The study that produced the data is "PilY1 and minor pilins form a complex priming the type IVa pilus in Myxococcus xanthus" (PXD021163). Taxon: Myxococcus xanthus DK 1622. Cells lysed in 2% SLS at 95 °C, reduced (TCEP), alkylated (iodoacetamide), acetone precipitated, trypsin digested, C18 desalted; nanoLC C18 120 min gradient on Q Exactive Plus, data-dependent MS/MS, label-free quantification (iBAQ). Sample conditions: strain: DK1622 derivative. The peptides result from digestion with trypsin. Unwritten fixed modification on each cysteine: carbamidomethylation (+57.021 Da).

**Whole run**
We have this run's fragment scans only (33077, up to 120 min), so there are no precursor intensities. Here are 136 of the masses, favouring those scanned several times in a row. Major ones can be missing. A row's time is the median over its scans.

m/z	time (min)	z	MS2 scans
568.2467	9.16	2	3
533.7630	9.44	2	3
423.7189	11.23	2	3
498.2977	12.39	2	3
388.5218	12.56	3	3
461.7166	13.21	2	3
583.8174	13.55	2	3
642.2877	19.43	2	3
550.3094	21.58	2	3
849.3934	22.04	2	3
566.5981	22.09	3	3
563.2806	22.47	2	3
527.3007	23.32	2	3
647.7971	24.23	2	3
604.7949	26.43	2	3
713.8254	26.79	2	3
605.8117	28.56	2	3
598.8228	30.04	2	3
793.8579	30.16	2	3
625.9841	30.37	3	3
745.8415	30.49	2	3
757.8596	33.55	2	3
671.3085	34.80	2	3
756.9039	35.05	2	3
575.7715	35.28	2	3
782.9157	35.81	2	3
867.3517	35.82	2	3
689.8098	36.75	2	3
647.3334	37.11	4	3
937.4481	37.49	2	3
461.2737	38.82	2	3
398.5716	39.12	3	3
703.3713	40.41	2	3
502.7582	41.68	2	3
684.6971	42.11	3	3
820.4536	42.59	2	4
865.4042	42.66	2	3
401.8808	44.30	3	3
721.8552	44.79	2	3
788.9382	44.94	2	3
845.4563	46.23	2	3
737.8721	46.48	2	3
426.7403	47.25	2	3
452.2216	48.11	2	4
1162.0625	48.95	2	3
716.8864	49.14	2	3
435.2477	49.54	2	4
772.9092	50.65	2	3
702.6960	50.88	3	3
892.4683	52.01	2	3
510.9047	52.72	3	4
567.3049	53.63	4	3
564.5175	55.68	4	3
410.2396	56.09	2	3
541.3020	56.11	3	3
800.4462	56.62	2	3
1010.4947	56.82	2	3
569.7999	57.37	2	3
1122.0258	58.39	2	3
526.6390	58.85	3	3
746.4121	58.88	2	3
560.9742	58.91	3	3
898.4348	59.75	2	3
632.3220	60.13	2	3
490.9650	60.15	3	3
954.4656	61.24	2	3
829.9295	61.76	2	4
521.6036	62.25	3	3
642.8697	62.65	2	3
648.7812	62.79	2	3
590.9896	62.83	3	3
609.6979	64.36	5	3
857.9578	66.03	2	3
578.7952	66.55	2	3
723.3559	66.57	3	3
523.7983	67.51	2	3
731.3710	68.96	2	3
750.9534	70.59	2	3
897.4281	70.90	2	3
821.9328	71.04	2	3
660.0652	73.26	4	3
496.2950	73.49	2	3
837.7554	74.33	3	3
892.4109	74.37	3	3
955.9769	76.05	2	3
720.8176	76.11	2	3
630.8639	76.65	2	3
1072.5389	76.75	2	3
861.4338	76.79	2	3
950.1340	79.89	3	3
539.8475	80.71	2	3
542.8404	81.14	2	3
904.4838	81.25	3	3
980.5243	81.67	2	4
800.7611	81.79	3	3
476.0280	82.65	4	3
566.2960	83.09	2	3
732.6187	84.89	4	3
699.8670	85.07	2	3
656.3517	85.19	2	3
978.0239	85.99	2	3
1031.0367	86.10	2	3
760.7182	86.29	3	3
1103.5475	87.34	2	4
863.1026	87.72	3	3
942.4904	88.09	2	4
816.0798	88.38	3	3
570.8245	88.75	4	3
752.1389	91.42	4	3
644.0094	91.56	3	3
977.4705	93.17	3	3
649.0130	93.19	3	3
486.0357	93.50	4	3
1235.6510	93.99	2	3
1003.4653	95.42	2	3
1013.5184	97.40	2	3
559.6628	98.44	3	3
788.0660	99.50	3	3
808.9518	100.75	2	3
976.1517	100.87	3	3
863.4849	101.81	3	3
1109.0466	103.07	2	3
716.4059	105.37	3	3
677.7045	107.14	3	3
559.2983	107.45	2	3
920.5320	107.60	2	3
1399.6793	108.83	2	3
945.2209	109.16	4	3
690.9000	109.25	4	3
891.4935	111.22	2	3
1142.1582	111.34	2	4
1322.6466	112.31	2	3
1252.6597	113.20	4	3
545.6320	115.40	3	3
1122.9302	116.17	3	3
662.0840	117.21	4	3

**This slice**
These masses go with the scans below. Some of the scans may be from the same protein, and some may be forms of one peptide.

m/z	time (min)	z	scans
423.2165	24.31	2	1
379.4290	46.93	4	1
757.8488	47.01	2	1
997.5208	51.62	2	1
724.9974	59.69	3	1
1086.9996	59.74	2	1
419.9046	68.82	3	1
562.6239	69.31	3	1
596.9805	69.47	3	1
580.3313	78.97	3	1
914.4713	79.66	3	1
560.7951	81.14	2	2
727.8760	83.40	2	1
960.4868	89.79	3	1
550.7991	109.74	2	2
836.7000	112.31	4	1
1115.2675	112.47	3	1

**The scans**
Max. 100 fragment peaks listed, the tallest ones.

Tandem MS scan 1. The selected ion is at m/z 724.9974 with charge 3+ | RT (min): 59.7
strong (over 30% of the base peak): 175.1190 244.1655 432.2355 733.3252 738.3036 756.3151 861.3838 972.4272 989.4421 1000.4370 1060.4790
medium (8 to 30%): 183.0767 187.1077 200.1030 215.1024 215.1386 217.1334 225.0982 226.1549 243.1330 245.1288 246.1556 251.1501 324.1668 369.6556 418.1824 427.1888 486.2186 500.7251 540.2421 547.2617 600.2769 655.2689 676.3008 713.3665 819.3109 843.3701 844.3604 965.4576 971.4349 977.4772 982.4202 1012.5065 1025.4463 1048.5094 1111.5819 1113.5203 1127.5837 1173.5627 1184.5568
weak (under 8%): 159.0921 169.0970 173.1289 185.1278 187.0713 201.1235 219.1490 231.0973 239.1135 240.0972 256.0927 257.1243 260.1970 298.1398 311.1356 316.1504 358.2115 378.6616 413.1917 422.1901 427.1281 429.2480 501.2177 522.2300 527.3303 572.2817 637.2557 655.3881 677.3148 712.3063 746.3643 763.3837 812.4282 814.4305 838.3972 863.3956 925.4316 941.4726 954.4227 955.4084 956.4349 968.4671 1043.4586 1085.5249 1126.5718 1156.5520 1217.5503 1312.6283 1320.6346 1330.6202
Labelled peaks:
1000.4370 b9
733.3252 y6
756.3151 b7
1060.4790 y9
738.3036 b7-H2O
861.3838 y7
989.4421 y8
432.2355 y3
175.1190 y1
427.1888 b8²⁺
844.3604 y7-NH3
547.2617 y4
418.1824 b8-H2O²⁺
245.1288 internal-PF
217.1334 internal-PF-CO
655.2689 b6
1113.5203 b10
1173.5627 y10
246.1556 y2
187.1077 internal-SV
200.1030 internal-AQ
225.0982 b2
486.2186 y8-H2O²⁺
1184.5568 b11
843.3701 y7-H2O
982.4202 b9-H2O
500.7251 b9²⁺
676.3008 y5
971.4349 y8-H2O
369.6556 b7-H2O²⁺
324.1668 b3
540.2421 b5
1043.4586 y9-NH3
422.1901 y7-H2O²⁺
637.2557 b6-H2O
522.2300 b5-H2O
185.1278 internal-IA
358.2115 internal-PFI
159.0921 W immonium
173.1289 internal-VT-CO
1320.6346 y11
201.1235 internal-VT
1085.5249 a10
257.1243 internal-QQ
378.6616 b7²⁺
1312.6283 b12
187.0713 internal-GE
429.2480 internal-PFIA
169.0970 internal-SV-H2O
Best hit: HSVTDDTPFIAQQGEDWAR (0.90)
From: Cytochrome P450 family protein (MXAN_1743, Q1DBI0)
Likely co-fragmented peptide: DVTFHLVEAVHSSSYAADPK [z=3] - b2 215.1024, y2 244.1655, b3 316.1504, b5 600.2769, b6 713.3665, b7 812.4282, y8 838.3972, y9 925.4316, b8 941.4726, b9 1012.5065, b10 1111.5819

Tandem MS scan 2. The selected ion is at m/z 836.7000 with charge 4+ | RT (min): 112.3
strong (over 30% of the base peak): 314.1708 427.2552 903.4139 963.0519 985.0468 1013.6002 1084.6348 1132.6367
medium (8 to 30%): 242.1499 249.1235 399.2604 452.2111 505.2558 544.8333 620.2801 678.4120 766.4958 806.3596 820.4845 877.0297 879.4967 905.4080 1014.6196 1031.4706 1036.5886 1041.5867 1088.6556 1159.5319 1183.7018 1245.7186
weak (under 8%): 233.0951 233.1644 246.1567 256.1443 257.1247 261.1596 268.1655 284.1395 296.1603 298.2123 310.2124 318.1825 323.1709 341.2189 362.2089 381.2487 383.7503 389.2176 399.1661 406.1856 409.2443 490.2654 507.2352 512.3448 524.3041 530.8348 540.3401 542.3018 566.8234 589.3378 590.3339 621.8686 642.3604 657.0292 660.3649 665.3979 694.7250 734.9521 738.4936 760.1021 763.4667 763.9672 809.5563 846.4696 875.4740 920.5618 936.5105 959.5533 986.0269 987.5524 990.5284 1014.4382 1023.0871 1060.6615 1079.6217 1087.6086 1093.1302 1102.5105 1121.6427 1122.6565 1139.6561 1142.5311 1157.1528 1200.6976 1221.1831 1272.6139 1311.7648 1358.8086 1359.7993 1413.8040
Labelled peaks:
903.4139 y7
963.0519 b20²⁺
452.2111 y7²⁺
1159.5319 y10
1036.5886 b21²⁺
766.4958 b7
820.4845 b17²⁺
1088.6556 b11
505.2558 y4
806.3596 y6
242.1499 internal-LGA
620.2801 y5
544.8333 b11²⁺
1031.4706 y8
678.4120 b14²⁺
877.0297 b18²⁺
323.1709 internal-PGPA
406.1856 y3
734.9521 b15²⁺
1093.1302 b22²⁺
1121.6427 b23²⁺
1272.6139 y11
507.2352 y8-H2O²⁺
381.2487 internal-PGIL
1157.1528 b24²⁺
268.1655 internal-LPG
1102.5105 y9
256.1443 internal-PW-CO
1014.4382 y8-NH3
233.1644 internal-FL-CO
1221.1831 b25²⁺
399.1661 internal-PWD
383.7503 b7²⁺
738.4936 a7
261.1596 internal-FL
257.1247 internal-GAQ
1060.6615 a11
621.8686 b13²⁺
763.9672 b16²⁺+i
763.4667 b16²⁺
389.2176 internal-FLGA
246.1567 y2
341.2189 internal-GILG
284.1395 internal-PW
920.5618 b9
318.1825 internal-FLG
Best hit: RKPLASLPGPAPGILGNIGDFLGAQPWDVCAR (0.99)
From: Cytochrome P450 family protein (MXAN_1743, Q1DBI0)

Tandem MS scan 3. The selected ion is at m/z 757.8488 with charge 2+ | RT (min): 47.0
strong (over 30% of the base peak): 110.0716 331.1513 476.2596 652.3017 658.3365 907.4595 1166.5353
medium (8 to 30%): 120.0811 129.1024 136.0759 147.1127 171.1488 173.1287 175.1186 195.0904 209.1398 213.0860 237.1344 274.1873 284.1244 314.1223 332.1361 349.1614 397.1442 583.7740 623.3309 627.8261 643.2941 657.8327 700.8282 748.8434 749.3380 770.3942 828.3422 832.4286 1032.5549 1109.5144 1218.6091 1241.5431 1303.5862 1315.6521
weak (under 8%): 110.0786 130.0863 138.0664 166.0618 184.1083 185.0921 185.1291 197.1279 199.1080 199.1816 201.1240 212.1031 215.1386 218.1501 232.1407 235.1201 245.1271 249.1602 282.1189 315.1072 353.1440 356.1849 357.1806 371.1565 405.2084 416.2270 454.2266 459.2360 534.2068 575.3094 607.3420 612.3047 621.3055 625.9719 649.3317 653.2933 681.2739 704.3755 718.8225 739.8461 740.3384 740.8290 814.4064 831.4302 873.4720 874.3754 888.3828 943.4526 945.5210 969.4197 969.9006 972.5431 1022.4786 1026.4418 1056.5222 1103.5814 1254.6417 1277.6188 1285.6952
Labelled peaks:
652.3017 y11²⁺
1166.5353 y10
110.0716 H immonium
907.4595 y7
331.1513 b3-H2O
476.2596 y4
175.1186 y1
397.1442 internal-HGSD
749.3380 parent-NH3²⁺
583.7740 y10²⁺
643.2941 y11-H2O²⁺
1109.5144 y9
770.3942 y6
623.3309 y5
700.8282 y12²⁺
120.0811 F immonium
748.8434 parent-H2O²⁺
349.1614 b3
332.1361 b3-NH3
1303.5862 y11
1022.4786 y8
184.1083 a2
235.1201 internal-PH
459.2360 y4-NH3
282.1189 internal-HGS
245.1271 internal-FP
454.2266 y7²⁺
212.1031 b2
232.1407 y2
Best hit: NPHGSDHFFPFGR (0.99)
From: Cytochrome P450 family protein (MXAN_1743, Q1DBI0)

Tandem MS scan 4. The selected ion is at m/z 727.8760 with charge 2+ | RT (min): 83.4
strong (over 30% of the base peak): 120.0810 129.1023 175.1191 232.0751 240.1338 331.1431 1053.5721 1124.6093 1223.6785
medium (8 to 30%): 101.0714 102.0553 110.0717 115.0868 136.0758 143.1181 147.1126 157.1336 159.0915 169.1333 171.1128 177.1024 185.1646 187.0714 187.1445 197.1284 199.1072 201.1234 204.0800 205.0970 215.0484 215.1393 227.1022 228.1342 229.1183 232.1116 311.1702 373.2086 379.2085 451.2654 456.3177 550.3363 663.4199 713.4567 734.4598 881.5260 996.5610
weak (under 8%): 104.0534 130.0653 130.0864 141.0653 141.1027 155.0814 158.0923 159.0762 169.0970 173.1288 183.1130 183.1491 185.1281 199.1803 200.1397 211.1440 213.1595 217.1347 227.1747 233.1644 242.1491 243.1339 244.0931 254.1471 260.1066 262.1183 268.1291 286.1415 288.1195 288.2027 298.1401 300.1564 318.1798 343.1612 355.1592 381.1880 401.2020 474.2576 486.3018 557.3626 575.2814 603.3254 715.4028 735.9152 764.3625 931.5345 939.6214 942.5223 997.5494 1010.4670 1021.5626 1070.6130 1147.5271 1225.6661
Labelled peaks:
232.0751 b2
1124.6093 y10
120.0810 F immonium
1053.5721 y9
331.1431 b3
1223.6785 y11
175.1191 y1
881.5260 y7
136.0758 Y immonium
204.0800 a2
185.1646 internal-IV-CO
550.3363 y4
996.5610 y8
734.4598 y6
143.1181 internal-VA-CO
171.1128 internal-VA
451.2654 y3
232.1116 internal-CV-CO
663.4199 y5
228.1342 internal-VAG
157.1336 internal-AI-CO
244.0931 internal-AGD
185.1281 internal-AI
288.2027 y2
213.1595 internal-IV
260.1066 internal-CV
158.0923 y1-NH3
343.1612 internal-VAGD
Best hit: ACVAGDFAIVYLR (0.99)
From: Cytochrome P450 family protein (MXAN_1743, Q1DBI0)
Likely co-fragmented peptide: GFGFIVQDGGGEDVFVHHSAINMDGFR [z=4] - b2 205.0970, b3 262.1183, y3 379.2085, y9 1010.4670, y10 1147.5271

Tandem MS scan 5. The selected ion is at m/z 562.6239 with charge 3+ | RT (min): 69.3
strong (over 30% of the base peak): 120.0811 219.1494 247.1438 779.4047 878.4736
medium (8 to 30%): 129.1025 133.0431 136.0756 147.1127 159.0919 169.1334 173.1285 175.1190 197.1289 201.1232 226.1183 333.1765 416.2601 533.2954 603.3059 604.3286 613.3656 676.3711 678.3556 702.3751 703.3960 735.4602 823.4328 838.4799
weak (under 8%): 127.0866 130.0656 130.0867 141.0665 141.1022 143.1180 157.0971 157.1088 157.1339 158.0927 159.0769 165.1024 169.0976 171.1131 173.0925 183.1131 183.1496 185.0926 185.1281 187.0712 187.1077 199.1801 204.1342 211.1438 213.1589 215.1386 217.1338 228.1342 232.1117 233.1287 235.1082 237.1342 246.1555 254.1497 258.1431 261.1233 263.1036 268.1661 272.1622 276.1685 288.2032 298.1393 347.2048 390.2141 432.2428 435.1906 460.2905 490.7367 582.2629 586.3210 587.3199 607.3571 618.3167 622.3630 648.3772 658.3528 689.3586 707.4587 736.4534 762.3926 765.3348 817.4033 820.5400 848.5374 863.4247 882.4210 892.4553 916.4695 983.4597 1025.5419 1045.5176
Labelled peaks:
120.0811 F immonium
129.1025 y1-H2O
604.3286 y6
133.0431 C(cam) immonium
703.3960 y7
333.1765 y3
676.3711 b6
533.2954 y5
147.1127 y1
823.4328 b7
863.4247 y8
432.2428 y4
130.0656 y2-NH3²⁺
130.0867 y1-NH3
254.1497 internal-VAT-H2O
258.1431 y2-H2O
658.3528 b6-H2O
587.3199 b5-H2O
983.4597 b8
272.1622 internal-VAT
586.3210 y6-H2O
Best hit: KLTFDAFCVATVGEK (0.99)
From: Cytochrome P450 family protein (MXAN_1743, Q1DBI0)
Likely co-fragmented peptide: RPTPVALLPQPLVER [z=3] - y1 175.1190, y5 613.3656, b6 622.3630, y7 838.4799, b8 848.5374

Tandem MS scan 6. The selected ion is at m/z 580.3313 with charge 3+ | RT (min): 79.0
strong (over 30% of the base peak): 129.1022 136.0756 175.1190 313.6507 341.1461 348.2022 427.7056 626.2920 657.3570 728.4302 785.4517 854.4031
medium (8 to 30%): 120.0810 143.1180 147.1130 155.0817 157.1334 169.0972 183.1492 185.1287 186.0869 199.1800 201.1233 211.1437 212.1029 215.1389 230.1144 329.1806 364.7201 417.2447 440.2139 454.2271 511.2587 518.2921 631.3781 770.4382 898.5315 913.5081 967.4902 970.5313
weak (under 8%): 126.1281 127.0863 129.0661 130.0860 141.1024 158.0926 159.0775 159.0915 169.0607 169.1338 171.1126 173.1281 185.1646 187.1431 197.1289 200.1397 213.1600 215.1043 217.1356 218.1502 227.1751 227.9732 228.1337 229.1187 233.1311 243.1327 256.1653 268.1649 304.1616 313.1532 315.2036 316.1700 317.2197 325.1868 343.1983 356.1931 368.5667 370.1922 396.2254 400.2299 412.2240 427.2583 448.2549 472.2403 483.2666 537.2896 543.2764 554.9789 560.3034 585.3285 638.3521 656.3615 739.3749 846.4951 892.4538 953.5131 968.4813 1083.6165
Labelled peaks:
785.4517 y7
728.4302 y6
175.1190 y1
185.1287 b2
518.2921 y4
970.5313 y9
157.1334 a2
631.3781 y5
212.1029 internal-SAA-H2O
364.7201 y6²⁺
913.5081 y8
417.2447 y3
230.1144 internal-SAA
304.1616 y2
656.3615 b7
953.5131 y9-NH3
256.1653 internal-AAL
448.2549 y8-H2O²⁺
638.3521 b7-H2O
585.3285 b6
343.1983 internal-SAAL
396.2254 internal-QGPL
427.2583 b4
1083.6165 y10
158.0926 y1-NH3
356.1931 internal-LGQG
268.1649 internal-GPL
Best hit: LALESAALGQGPLTLER (0.90)
From: Cytochrome P450 family protein (MXAN_1743, Q1DBI0)

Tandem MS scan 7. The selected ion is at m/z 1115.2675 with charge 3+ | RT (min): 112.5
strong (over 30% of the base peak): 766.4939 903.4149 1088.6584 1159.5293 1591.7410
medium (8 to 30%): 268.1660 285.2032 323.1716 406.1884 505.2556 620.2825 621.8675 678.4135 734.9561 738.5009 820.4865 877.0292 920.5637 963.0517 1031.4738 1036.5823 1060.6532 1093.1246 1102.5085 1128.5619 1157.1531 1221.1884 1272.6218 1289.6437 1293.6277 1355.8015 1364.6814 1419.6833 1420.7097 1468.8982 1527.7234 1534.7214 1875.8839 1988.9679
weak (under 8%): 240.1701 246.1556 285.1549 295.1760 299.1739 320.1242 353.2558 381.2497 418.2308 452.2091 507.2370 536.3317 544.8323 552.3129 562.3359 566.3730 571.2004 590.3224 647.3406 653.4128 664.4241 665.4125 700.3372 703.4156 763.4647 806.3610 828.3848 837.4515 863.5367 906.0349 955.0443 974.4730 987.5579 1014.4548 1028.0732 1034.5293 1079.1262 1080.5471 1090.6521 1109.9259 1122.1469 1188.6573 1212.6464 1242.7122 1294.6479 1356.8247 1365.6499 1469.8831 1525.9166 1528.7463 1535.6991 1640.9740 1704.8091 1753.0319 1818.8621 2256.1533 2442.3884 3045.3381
Same neutral mass as scan 2, in a different charge state and at about the same time. Shared peaks include scan 2's y5, y6, y7, y7²⁺, y8, y9, y10 and y11.
Labelled peaks:
903.4149 y7
1159.5293 y10
766.4939 b7
1088.6584 b11
1591.7410 y14
1272.6218 y11
505.2556 y4
963.0517 b20²⁺
1036.5823 b21²⁺
1031.4738 y8
820.4865 b17²⁺
877.0292 b18²⁺
678.4135 b14²⁺
406.1884 y3
1419.6833 y12
738.5009 a7
734.9561 b15²⁺
1102.5085 y9
1875.8839 y17
1221.1884 b25²⁺
1128.5619 y21²⁺
323.1716 internal-PGPA
1355.8015 b14
1093.1246 b22²⁺
1289.6437 y25²⁺
621.8675 b13²⁺
620.2825 y5
1468.8982 b15
1534.7214 y13
268.1660 internal-LPG
1988.9679 y18
1157.1531 b24²⁺
285.2032 b2
920.5637 b9
863.5367 b8
544.8323 b11²⁺
1704.8091 y15
1753.0319 b18
552.3129 internal-PGILGN
1818.8621 y16
763.4647 b16²⁺
452.2091 y7²⁺
1525.9166 b16
1014.4548 y8-NH3
2256.1533 y21
381.2497 internal-PGIL
1028.0732 b21-NH3²⁺
653.4128 b6
1242.7122 b13
806.3610 y6
566.3730 b5
246.1556 y2
285.1549 internal-LGN
507.2370 y8-H2O²⁺
320.1242 internal-GDF
Best hit: RKPLASLPGPAPGILGNIGDFLGAQPWDVCAR (0.99)
From: Cytochrome P450 family protein (MXAN_1743, Q1DBI0)

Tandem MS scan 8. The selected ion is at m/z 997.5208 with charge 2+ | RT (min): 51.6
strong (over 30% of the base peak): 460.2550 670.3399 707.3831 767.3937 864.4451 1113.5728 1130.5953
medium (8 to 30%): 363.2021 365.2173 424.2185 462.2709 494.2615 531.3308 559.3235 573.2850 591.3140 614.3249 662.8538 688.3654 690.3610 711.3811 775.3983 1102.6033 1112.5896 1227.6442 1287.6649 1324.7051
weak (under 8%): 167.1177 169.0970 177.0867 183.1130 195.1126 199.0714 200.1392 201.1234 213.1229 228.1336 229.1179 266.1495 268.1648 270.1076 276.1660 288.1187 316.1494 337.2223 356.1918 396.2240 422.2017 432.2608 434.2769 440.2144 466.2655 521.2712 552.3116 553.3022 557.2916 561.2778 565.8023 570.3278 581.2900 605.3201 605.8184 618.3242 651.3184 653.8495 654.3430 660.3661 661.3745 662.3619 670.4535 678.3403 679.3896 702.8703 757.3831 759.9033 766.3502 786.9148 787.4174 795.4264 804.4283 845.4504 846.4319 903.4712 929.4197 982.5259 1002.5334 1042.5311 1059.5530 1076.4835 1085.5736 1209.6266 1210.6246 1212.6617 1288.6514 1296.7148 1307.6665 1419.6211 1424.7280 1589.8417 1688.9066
Labelled peaks:
1130.5953 b11
864.4451 y9
670.3399 y7
1113.5728 b11-NH3
767.3937 y8
707.3831 b6
460.2550 internal-PPPPA
559.3235 internal-PPPPAV
424.2185 internal-PPTGA
1227.6442 b12
690.3610 b6-NH3
494.2615 internal-PPAVE
1102.6033 a11
1112.5896 b11-H2O
462.2709 internal-PPPAV
363.2021 internal-APPP
662.8538 b13²⁺
365.2173 internal-PPAV
591.3140 internal-PPPAVE
614.3249 b12²⁺
1324.7051 b13
711.3811 b14²⁺
573.2850 y6
1287.6649 y14
200.1392 a2
266.1495 internal-APP
195.1126 internal-PP
565.8023 b11²⁺
229.1179 internal-VE
679.3896 a6
1589.8417 b16
228.1336 b2
1210.6246 b12-NH3
1059.5530 b10
581.2900 internal-PPAVES
795.4264 b16²⁺
654.3430 b13-NH3²⁺
1209.6266 b12-H2O
177.0867 y2
552.3116 b5-H2O
288.1187 y3-H2O
759.9033 b15²⁺
1688.9066 b17
605.8184 b12-NH3²⁺
557.2916 b11-NH3²⁺
268.1648 internal-PAV
521.2712 b10-H2O²⁺
787.4174 b7-NH3
846.4319 y9-H2O
702.8703 b14-NH3²⁺
605.3201 b12-H2O²⁺
169.0970 internal-AP
553.3022 b5-NH3
804.4283 b7
1424.7280 y15
1042.5311 b10-NH3
786.9148 b16-NH3²⁺
1002.5334 b9
653.8495 b13-H2O²⁺
356.1918 b3
316.1494 internal-VES
570.3278 b5
440.2144 b4-NH3
167.1177 internal-PP-CO
1307.6665 b13-NH3
201.1234 internal-VE-CO
Best hit: QVQTLHPPTGAPPPPAVESA (0.99)
From: Cytochrome P450 family protein (MXAN_1743, Q1DBI0)

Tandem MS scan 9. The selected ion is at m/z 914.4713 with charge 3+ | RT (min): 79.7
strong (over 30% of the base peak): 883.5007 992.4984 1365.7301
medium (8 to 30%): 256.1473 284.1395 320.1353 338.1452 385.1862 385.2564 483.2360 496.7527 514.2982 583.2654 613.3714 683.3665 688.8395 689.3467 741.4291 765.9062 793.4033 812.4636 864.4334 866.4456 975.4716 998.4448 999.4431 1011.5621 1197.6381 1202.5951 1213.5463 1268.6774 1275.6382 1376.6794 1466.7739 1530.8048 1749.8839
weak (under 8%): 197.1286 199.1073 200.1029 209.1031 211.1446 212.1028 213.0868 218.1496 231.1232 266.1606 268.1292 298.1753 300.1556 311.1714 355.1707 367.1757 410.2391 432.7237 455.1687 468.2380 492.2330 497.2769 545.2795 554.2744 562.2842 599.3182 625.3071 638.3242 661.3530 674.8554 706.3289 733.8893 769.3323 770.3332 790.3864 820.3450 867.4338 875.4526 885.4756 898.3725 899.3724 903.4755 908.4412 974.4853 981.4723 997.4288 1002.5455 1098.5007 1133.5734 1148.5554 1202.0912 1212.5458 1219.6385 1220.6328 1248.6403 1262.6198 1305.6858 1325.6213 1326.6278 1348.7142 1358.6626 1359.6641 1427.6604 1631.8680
Labelled peaks:
1365.7301 y12
992.4984 b9
883.5007 y8
1011.5621 y9
812.4636 y7
385.2564 y3
284.1395 internal-PW
1197.6381 y10
385.1862 internal-PWT
1376.6794 b12
1466.7739 y13
864.4334 b8
683.3665 y12²⁺
514.2982 y4
583.2654 b5
1268.6774 y11
613.3714 y5
741.4291 y6
689.3467 b12²⁺+i
496.7527 b9²⁺
688.8395 b12²⁺
866.4456 y15-H2O²⁺
483.2360 internal-AQPW
975.4716 b9-NH3
793.4033 b7
1275.6382 b11
875.4526 y15²⁺
554.2744 internal-PAWQA
1359.6641 b12-NH3
1358.6626 b12-H2O
410.2391 internal-PLAQ
367.1757 internal-PWT-H2O
545.2795 b10²⁺
599.3182 y10²⁺
213.0868 internal-DP
1348.7142 y12-NH3
199.1073 internal-TP
211.1446 internal-PL
432.7237 b8²⁺
674.8554 y12-NH3²⁺
733.8893 y13²⁺
200.1029 internal-AQ
455.1687 internal-HAMD
266.1606 b2
974.4853 b9-H2O
497.2769 y4-NH3
625.3071 internal-PAWQAA
468.2380 b4
638.3242 b11²⁺
209.1031 internal-HA
Best hit: KHAMDPLAQPWTPAWQAAQVEPLR (0.99)
From: Cytochrome P450 family protein (MXAN_1743, Q1DBI0)

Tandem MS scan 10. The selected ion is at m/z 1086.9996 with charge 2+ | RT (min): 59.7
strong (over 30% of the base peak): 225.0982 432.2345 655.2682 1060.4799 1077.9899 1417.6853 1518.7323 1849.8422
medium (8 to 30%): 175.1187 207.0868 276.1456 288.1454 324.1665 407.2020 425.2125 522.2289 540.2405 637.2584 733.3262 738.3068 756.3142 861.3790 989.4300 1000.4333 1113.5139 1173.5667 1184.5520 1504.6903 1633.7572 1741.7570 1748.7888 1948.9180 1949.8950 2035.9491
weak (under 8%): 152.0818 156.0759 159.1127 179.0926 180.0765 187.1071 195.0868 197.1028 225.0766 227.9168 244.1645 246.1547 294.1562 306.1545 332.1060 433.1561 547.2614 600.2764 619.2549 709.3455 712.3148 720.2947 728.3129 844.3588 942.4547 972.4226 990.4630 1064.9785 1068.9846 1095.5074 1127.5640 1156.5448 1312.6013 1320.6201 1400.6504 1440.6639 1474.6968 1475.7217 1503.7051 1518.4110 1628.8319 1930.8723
The same neutral mass as scan 1, at another charge and at about the same time. Recurring here: that scan's y3, y4, y6, y7, y8, y9, y10 and y11.
Labelled peaks:
1417.6853 y12
225.0982 b2
1060.4799 y9
1518.7323 y13
432.2345 y3
655.2682 b6
1077.9899 parent-H2O²⁺
1849.8422 y16
756.3142 b7
324.1665 b3
1633.7572 y14
1948.9180 y17
540.2405 b5
738.3068 b7-H2O
1113.5139 b10
733.3262 y6
637.2584 b6-H2O
989.4300 y8
175.1187 y1
2035.9491 y18
1748.7888 y15
1173.5667 y10
861.3790 y7
522.2289 b5-H2O
425.2125 b4
1000.4333 b9
407.2020 b4-H2O
1184.5520 b11
207.0868 b2-H2O
1741.7570 b16
547.2614 y4
306.1545 b3-H2O
972.4226 y8-NH3
197.1028 a2
246.1547 y2
1320.6201 y11
1312.6013 b12
1400.6504 y12-NH3
1440.6639 b13
709.3455 y12²⁺
332.1060 internal-TDD
1095.5074 b10-H2O
187.1071 internal-SV
1930.8723 y17-H2O
844.3588 y7-NH3
1156.5448 y10-NH3
159.1127 internal-SV-CO
433.1561 internal-TDDT
Best hit: HSVTDDTPFIAQQGEDWAR (0.99)
From: Cytochrome P450 family protein (MXAN_1743, Q1DBI0)

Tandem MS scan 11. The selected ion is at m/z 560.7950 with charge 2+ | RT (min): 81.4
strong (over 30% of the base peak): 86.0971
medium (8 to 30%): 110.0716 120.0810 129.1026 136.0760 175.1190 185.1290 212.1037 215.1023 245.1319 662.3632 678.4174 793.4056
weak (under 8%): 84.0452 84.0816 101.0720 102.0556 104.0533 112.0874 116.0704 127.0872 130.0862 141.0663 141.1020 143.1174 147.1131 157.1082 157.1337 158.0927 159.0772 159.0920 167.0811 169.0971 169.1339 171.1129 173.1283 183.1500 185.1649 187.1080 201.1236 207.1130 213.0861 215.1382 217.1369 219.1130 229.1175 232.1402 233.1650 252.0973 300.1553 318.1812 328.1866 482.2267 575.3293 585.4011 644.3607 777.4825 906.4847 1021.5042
Labelled peaks:
86.0971 L/I immonium
175.1190 y1
662.3632 y5
793.4056 y6
215.1023 b2
245.1319 internal-LM
159.0920 W immonium
201.1236 internal-DL-CO
217.1369 internal-LM-CO
1021.5042 y8
104.0533 M immonium
906.4847 y7
187.1080 a2
575.3293 y4
158.0927 y1-NH3
112.0874 R-NH3 immonium
328.1866 b3
229.1175 internal-DL
215.1382 internal-TL
157.1082 y1-H2O
Best hit: VDLMSWTLR (0.99)
From: Cytochrome P450 family protein (MXAN_1743, Q1DBI0)

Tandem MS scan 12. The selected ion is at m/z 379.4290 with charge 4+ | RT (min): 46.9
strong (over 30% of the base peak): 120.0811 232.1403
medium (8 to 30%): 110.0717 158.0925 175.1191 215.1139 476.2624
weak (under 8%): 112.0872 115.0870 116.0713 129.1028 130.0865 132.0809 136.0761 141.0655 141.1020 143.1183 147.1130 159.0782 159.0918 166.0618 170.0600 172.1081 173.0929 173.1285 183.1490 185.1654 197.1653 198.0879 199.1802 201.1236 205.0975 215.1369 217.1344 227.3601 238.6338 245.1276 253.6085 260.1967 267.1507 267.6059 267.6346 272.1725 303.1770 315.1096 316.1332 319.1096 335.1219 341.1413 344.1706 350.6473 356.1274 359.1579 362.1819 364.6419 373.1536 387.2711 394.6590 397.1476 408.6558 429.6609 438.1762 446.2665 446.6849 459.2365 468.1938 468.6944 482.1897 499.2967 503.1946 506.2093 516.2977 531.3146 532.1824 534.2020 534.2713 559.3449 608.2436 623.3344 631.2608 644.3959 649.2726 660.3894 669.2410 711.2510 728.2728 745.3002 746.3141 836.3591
The same neutral mass as scan 3, at another charge and at about the same time. The peaks in common include that scan's y1, y2, y4 and y5.
Labelled peaks:
120.0811 F immonium
232.1403 y2
175.1191 y1
110.0717 H immonium
476.2624 y4
215.1139 y2-NH3
158.0925 y1-NH3
362.1819 y3-NH3
373.1536 b7²⁺
397.1476 internal-HGSD
238.6338 y4²⁺
623.3344 y5
446.6849 b8²⁺
745.3002 b7
217.1344 internal-FP-CO
364.6419 b7-NH3²⁺
631.2608 internal-PHGSDH
112.0872 R-NH3 immonium
438.1762 b8-NH3²⁺
728.2728 b7-NH3
205.0975 internal-FG
245.1276 internal-FP
608.2436 b6
459.2365 y4-NH3
Best hit: NPHGSDHFFPFGR (0.99)
From: Cytochrome P450 family protein (MXAN_1743, Q1DBI0)

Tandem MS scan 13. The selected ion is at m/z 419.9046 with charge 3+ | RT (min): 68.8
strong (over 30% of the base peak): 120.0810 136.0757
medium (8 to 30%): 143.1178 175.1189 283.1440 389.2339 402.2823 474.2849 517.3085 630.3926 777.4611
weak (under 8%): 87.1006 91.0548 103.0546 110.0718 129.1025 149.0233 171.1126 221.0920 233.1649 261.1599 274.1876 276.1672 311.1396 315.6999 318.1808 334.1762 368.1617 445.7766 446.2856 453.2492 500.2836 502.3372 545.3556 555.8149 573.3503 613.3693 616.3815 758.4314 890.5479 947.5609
Labelled peaks:
120.0810 F immonium
136.0757 Y immonium
143.1178 internal-GL-CO
777.4611 y6
630.3926 y5
283.1440 a2
517.3085 y4
175.1189 y1
402.2823 y3
474.2849 y8²⁺
389.2339 y6²⁺
233.1649 internal-LF-CO
221.0920 internal-YG
318.1808 internal-GLF
171.1126 internal-GL
274.1876 y2
555.8149 y9²⁺
334.1762 internal-YGL
947.5609 y8
613.3693 y5-NH3
890.5479 y7
315.6999 y5²⁺
261.1599 internal-LF
368.1617 b3
445.7766 y7²⁺
500.2836 y4-NH3
311.1396 b2
Best hit: FYGLFLDKVR (0.99)
From: Cytochrome P450 family protein (MXAN_1743, Q1DBI0)
Likely co-fragmented peptide: RLGFVANLLTR [z=3] - y2 276.1672, y4 502.3372, b5 573.3503, y5 616.3815, b7 758.4314

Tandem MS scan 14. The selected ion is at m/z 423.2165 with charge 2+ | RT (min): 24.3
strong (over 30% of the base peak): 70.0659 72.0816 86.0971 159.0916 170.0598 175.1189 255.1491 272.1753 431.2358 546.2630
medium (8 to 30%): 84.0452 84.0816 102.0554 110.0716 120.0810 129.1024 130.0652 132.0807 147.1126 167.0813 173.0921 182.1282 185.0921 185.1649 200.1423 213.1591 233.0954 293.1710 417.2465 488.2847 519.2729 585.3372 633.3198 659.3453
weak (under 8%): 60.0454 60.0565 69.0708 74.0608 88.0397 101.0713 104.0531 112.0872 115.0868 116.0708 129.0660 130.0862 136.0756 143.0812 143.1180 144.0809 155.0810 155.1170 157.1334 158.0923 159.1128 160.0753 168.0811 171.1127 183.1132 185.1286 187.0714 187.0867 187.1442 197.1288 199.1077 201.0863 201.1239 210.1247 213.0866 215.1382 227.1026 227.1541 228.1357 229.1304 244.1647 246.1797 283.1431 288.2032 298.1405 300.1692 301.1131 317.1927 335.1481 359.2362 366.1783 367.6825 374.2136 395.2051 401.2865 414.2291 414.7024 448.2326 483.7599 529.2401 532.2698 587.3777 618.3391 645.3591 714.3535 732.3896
Labelled peaks:
86.0971 L/I immonium
546.2630 y6
159.0916 W immonium
272.1753 a2
431.2358 y5
175.1189 y1
659.3453 y7
158.0923 y1-NH3
112.0872 R-NH3 immonium
300.1692 b2
529.2401 b5
374.2136 y4
229.1304 y2-NH3
88.0397 D immonium
301.1131 internal-DGGA
317.1927 y3
414.7024 parent-NH3²⁺
Best hit: WLDGGAAR (0.99)
From: Cytochrome P450 family protein (MXAN_1743, Q1DBI0)

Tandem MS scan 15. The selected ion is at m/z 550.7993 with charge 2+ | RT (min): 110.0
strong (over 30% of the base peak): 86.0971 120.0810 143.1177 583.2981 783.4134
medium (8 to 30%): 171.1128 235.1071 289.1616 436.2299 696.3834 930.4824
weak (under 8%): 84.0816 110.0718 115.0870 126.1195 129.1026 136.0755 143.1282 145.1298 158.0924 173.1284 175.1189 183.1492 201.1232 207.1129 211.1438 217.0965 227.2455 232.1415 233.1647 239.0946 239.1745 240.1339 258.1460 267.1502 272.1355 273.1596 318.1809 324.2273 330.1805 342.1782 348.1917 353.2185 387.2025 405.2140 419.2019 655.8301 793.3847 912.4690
Labelled peaks:
120.0810 F immonium
583.2981 y5
86.0971 L/I immonium
783.4134 y7
143.1177 a2
436.2299 y4
696.3834 y6
171.1128 b2
930.4824 y8
289.1616 y3
235.1071 internal-FS
207.1129 internal-FS-CO
175.1189 y1
318.1809 b3
419.2019 y4-NH3
387.2025 b4-H2O
330.1805 internal-LFS-H2O
272.1355 y3-NH3
217.0965 internal-FS-H2O
348.1917 internal-LFS
912.4690 y8-H2O
173.1284 internal-SL-CO
158.0924 y1-NH3
405.2140 b4
232.1415 y2
201.1232 internal-SL
Best hit: GLFSLFFGGR (0.99)
From: Cytochrome P450 family protein (MXAN_1743, Q1DBI0)

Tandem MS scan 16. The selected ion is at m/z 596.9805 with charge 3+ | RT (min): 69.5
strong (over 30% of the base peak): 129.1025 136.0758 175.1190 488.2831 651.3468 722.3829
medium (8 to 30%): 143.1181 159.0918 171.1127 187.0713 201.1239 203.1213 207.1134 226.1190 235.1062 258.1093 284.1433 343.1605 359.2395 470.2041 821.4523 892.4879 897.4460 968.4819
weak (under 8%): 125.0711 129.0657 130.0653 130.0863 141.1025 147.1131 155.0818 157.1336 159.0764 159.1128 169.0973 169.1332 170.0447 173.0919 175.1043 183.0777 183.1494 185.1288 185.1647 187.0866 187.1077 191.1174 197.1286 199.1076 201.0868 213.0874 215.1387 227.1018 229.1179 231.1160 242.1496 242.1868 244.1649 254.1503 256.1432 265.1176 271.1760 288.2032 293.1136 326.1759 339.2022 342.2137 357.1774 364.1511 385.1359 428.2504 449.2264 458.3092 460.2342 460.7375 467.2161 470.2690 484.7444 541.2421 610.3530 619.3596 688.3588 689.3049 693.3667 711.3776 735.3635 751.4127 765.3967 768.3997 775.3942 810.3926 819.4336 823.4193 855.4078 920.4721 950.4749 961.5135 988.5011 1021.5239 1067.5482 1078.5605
Labelled peaks:
722.3829 y6
651.3468 y5
136.0758 Y immonium
175.1190 y1
488.2831 y4
821.4523 y7
359.2395 y3
968.4819 b9
892.4879 y8
159.0918 W immonium
143.1181 internal-AV-CO
187.0713 internal-DA
897.4460 b8
207.1134 internal-AY-CO
470.2041 internal-DAPW
171.1127 internal-AV
258.1093 internal-GEA
235.1062 internal-AY
449.2264 b8²⁺
364.1511 internal-AYE
288.2032 y2
1078.5605 y10
768.3997 b7
201.0868 internal-EA
711.3776 b6
484.7444 b9²⁺
541.2421 internal-PWGEA
185.1288 internal-AL
428.2504 b4
693.3667 b6-H2O
159.0764 internal-DA-CO
271.1760 y2-NH3
339.2022 b3-H2O
157.1336 internal-AL-CO
265.1176 internal-YE-CO
169.0973 internal-AP
242.1868 b2
293.1136 internal-YE
1067.5482 b10
470.2690 y4-H2O
357.1774 internal-GEAV
141.1025 internal-AP-CO
326.1759 y5²⁺
242.1496 internal-AVA
1021.5239 y9
254.1503 b5-H2O²⁺
342.2137 y3-NH3
950.4749 b9-H2O
183.0777 internal-EA-H2O
173.0919 internal-EA-CO
Best hit: LKDAPWGEAVAYEALR (0.99)
From: Cytochrome P450 family protein (MXAN_1743, Q1DBI0)

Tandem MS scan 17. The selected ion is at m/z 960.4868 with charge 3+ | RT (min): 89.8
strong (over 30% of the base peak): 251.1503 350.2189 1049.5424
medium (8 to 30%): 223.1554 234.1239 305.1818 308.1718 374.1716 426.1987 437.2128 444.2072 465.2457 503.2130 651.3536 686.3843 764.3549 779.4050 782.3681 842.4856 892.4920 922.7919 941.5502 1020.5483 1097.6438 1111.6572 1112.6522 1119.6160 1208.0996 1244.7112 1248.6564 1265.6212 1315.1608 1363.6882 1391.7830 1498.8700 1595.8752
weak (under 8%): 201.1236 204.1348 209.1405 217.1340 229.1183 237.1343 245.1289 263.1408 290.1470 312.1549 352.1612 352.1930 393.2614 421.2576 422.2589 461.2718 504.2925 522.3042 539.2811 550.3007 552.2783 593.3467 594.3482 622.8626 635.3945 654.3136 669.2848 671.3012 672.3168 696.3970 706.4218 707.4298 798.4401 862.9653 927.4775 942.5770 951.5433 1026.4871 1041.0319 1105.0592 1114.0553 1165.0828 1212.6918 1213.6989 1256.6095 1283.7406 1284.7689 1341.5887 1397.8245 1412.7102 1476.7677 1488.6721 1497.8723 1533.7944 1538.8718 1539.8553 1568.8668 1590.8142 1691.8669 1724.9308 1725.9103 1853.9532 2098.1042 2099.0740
Labelled peaks:
251.1503 b2
1049.5424 y19²⁺
350.2189 b3
1097.6438 y11
782.3681 b7
1244.7112 y12
1315.1608 y24²⁺
1265.6212 y23²⁺
223.1554 a2
1391.7830 y13
305.1818 y3
1208.0996 y22²⁺
922.7919 y25³⁺
1595.8752 y15
842.4856 y8
374.1716 internal-EPF
941.5502 y9
686.3843 y7
764.3549 b7-H2O
465.2457 b4
503.2130 internal-EPFE
204.1348 y2
237.1343 internal-HV
201.1236 internal-VT
1341.5887 b12
1724.9308 y16
209.1405 internal-HV-CO
798.4401 y15²⁺
352.1612 internal-HVD
245.1289 internal-PF
1105.0592 y20-H2O²⁺
1114.0553 y20²⁺
862.9653 y16²⁺
622.8626 y12²⁺
696.3970 y13²⁺
1026.4871 b9
1488.6721 b13
1041.0319 y19-NH3²⁺
217.1340 internal-PF-CO
1853.9532 y17
671.3012 b12²⁺
1256.6095 y23-H2O²⁺
552.2783 b5
927.4775 y17²⁺
461.2718 y5
Best hit: IHVDSTEPFEEGFFFGVVRPQGVTGK (0.99)
From: Cytochrome P450 family protein (MXAN_1743, Q1DBI0)
Likely co-fragmented peptide: LGHITLATPVAHIWFLK [z=2] - b3 308.1718, b4 421.2576, b5 522.3042, y4 593.3467, b7 706.4218

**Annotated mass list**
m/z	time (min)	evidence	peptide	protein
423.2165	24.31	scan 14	WLDGGAAR	Cytochrome P450 family protein (Q1DBI0)
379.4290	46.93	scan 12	NPHGSDHFFPFGR	Cytochrome P450 family protein (Q1DBI0)
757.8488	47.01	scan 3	NPHGSDHFFPFGR	Cytochrome P450 family protein (Q1DBI0)
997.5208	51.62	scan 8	QVQTLHPPTGAPPPPAVESA	Cytochrome P450 family protein (Q1DBI0)
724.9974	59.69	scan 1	HSVTDDTPFIAQQGEDWAR	Cytochrome P450 family protein (Q1DBI0)
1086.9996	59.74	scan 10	HSVTDDTPFIAQQGEDWAR	Cytochrome P450 family protein (Q1DBI0)
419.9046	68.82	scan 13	FYGLFLDKVR	Cytochrome P450 family protein (Q1DBI0)
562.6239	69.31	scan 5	KLTFDAFCVATVGEK	Cytochrome P450 family protein (Q1DBI0)
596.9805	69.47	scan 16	LKDAPWGEAVAYEALR	Cytochrome P450 family protein (Q1DBI0)
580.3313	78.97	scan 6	LALESAALGQGPLTLER	Cytochrome P450 family protein (Q1DBI0)
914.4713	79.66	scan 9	KHAMDPLAQPWTPAWQAAQVEPLR	Cytochrome P450 family protein (Q1DBI0)
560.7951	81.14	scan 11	VDLMSWTLR	Cytochrome P450 family protein (Q1DBI0)
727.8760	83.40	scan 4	ACVAGDFAIVYLR	Cytochrome P450 family protein (Q1DBI0)
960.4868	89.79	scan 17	IHVDSTEPFEEGFFFGVVRPQGVTGK	Cytochrome P450 family protein (Q1DBI0)
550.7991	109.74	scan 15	GLFSLFFGGR	Cytochrome P450 family protein (Q1DBI0)
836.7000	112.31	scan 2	RKPLASLPGPAPGILGNIGDFLGAQPWDVCAR	Cytochrome P450 family protein (Q1DBI0)
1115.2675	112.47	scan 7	RKPLASLPGPAPGILGNIGDFLGAQPWDVCAR	Cytochrome P450 family protein (Q1DBI0)

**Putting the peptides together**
- Scans 1, 2, 3, 4, 5, 6, 7, 8, 9, 10, 11, 12, 13, 14, 15, 16 and 17: 14 peptides of Cytochrome P450 family protein (MXAN_1743, Q1DBI0). These scans cover residues 8-49, 98-140, 164-178, 220-229, 240-248, 294-326, 381-401, 405-417, 429-454 and 459-478 of its 478 residues.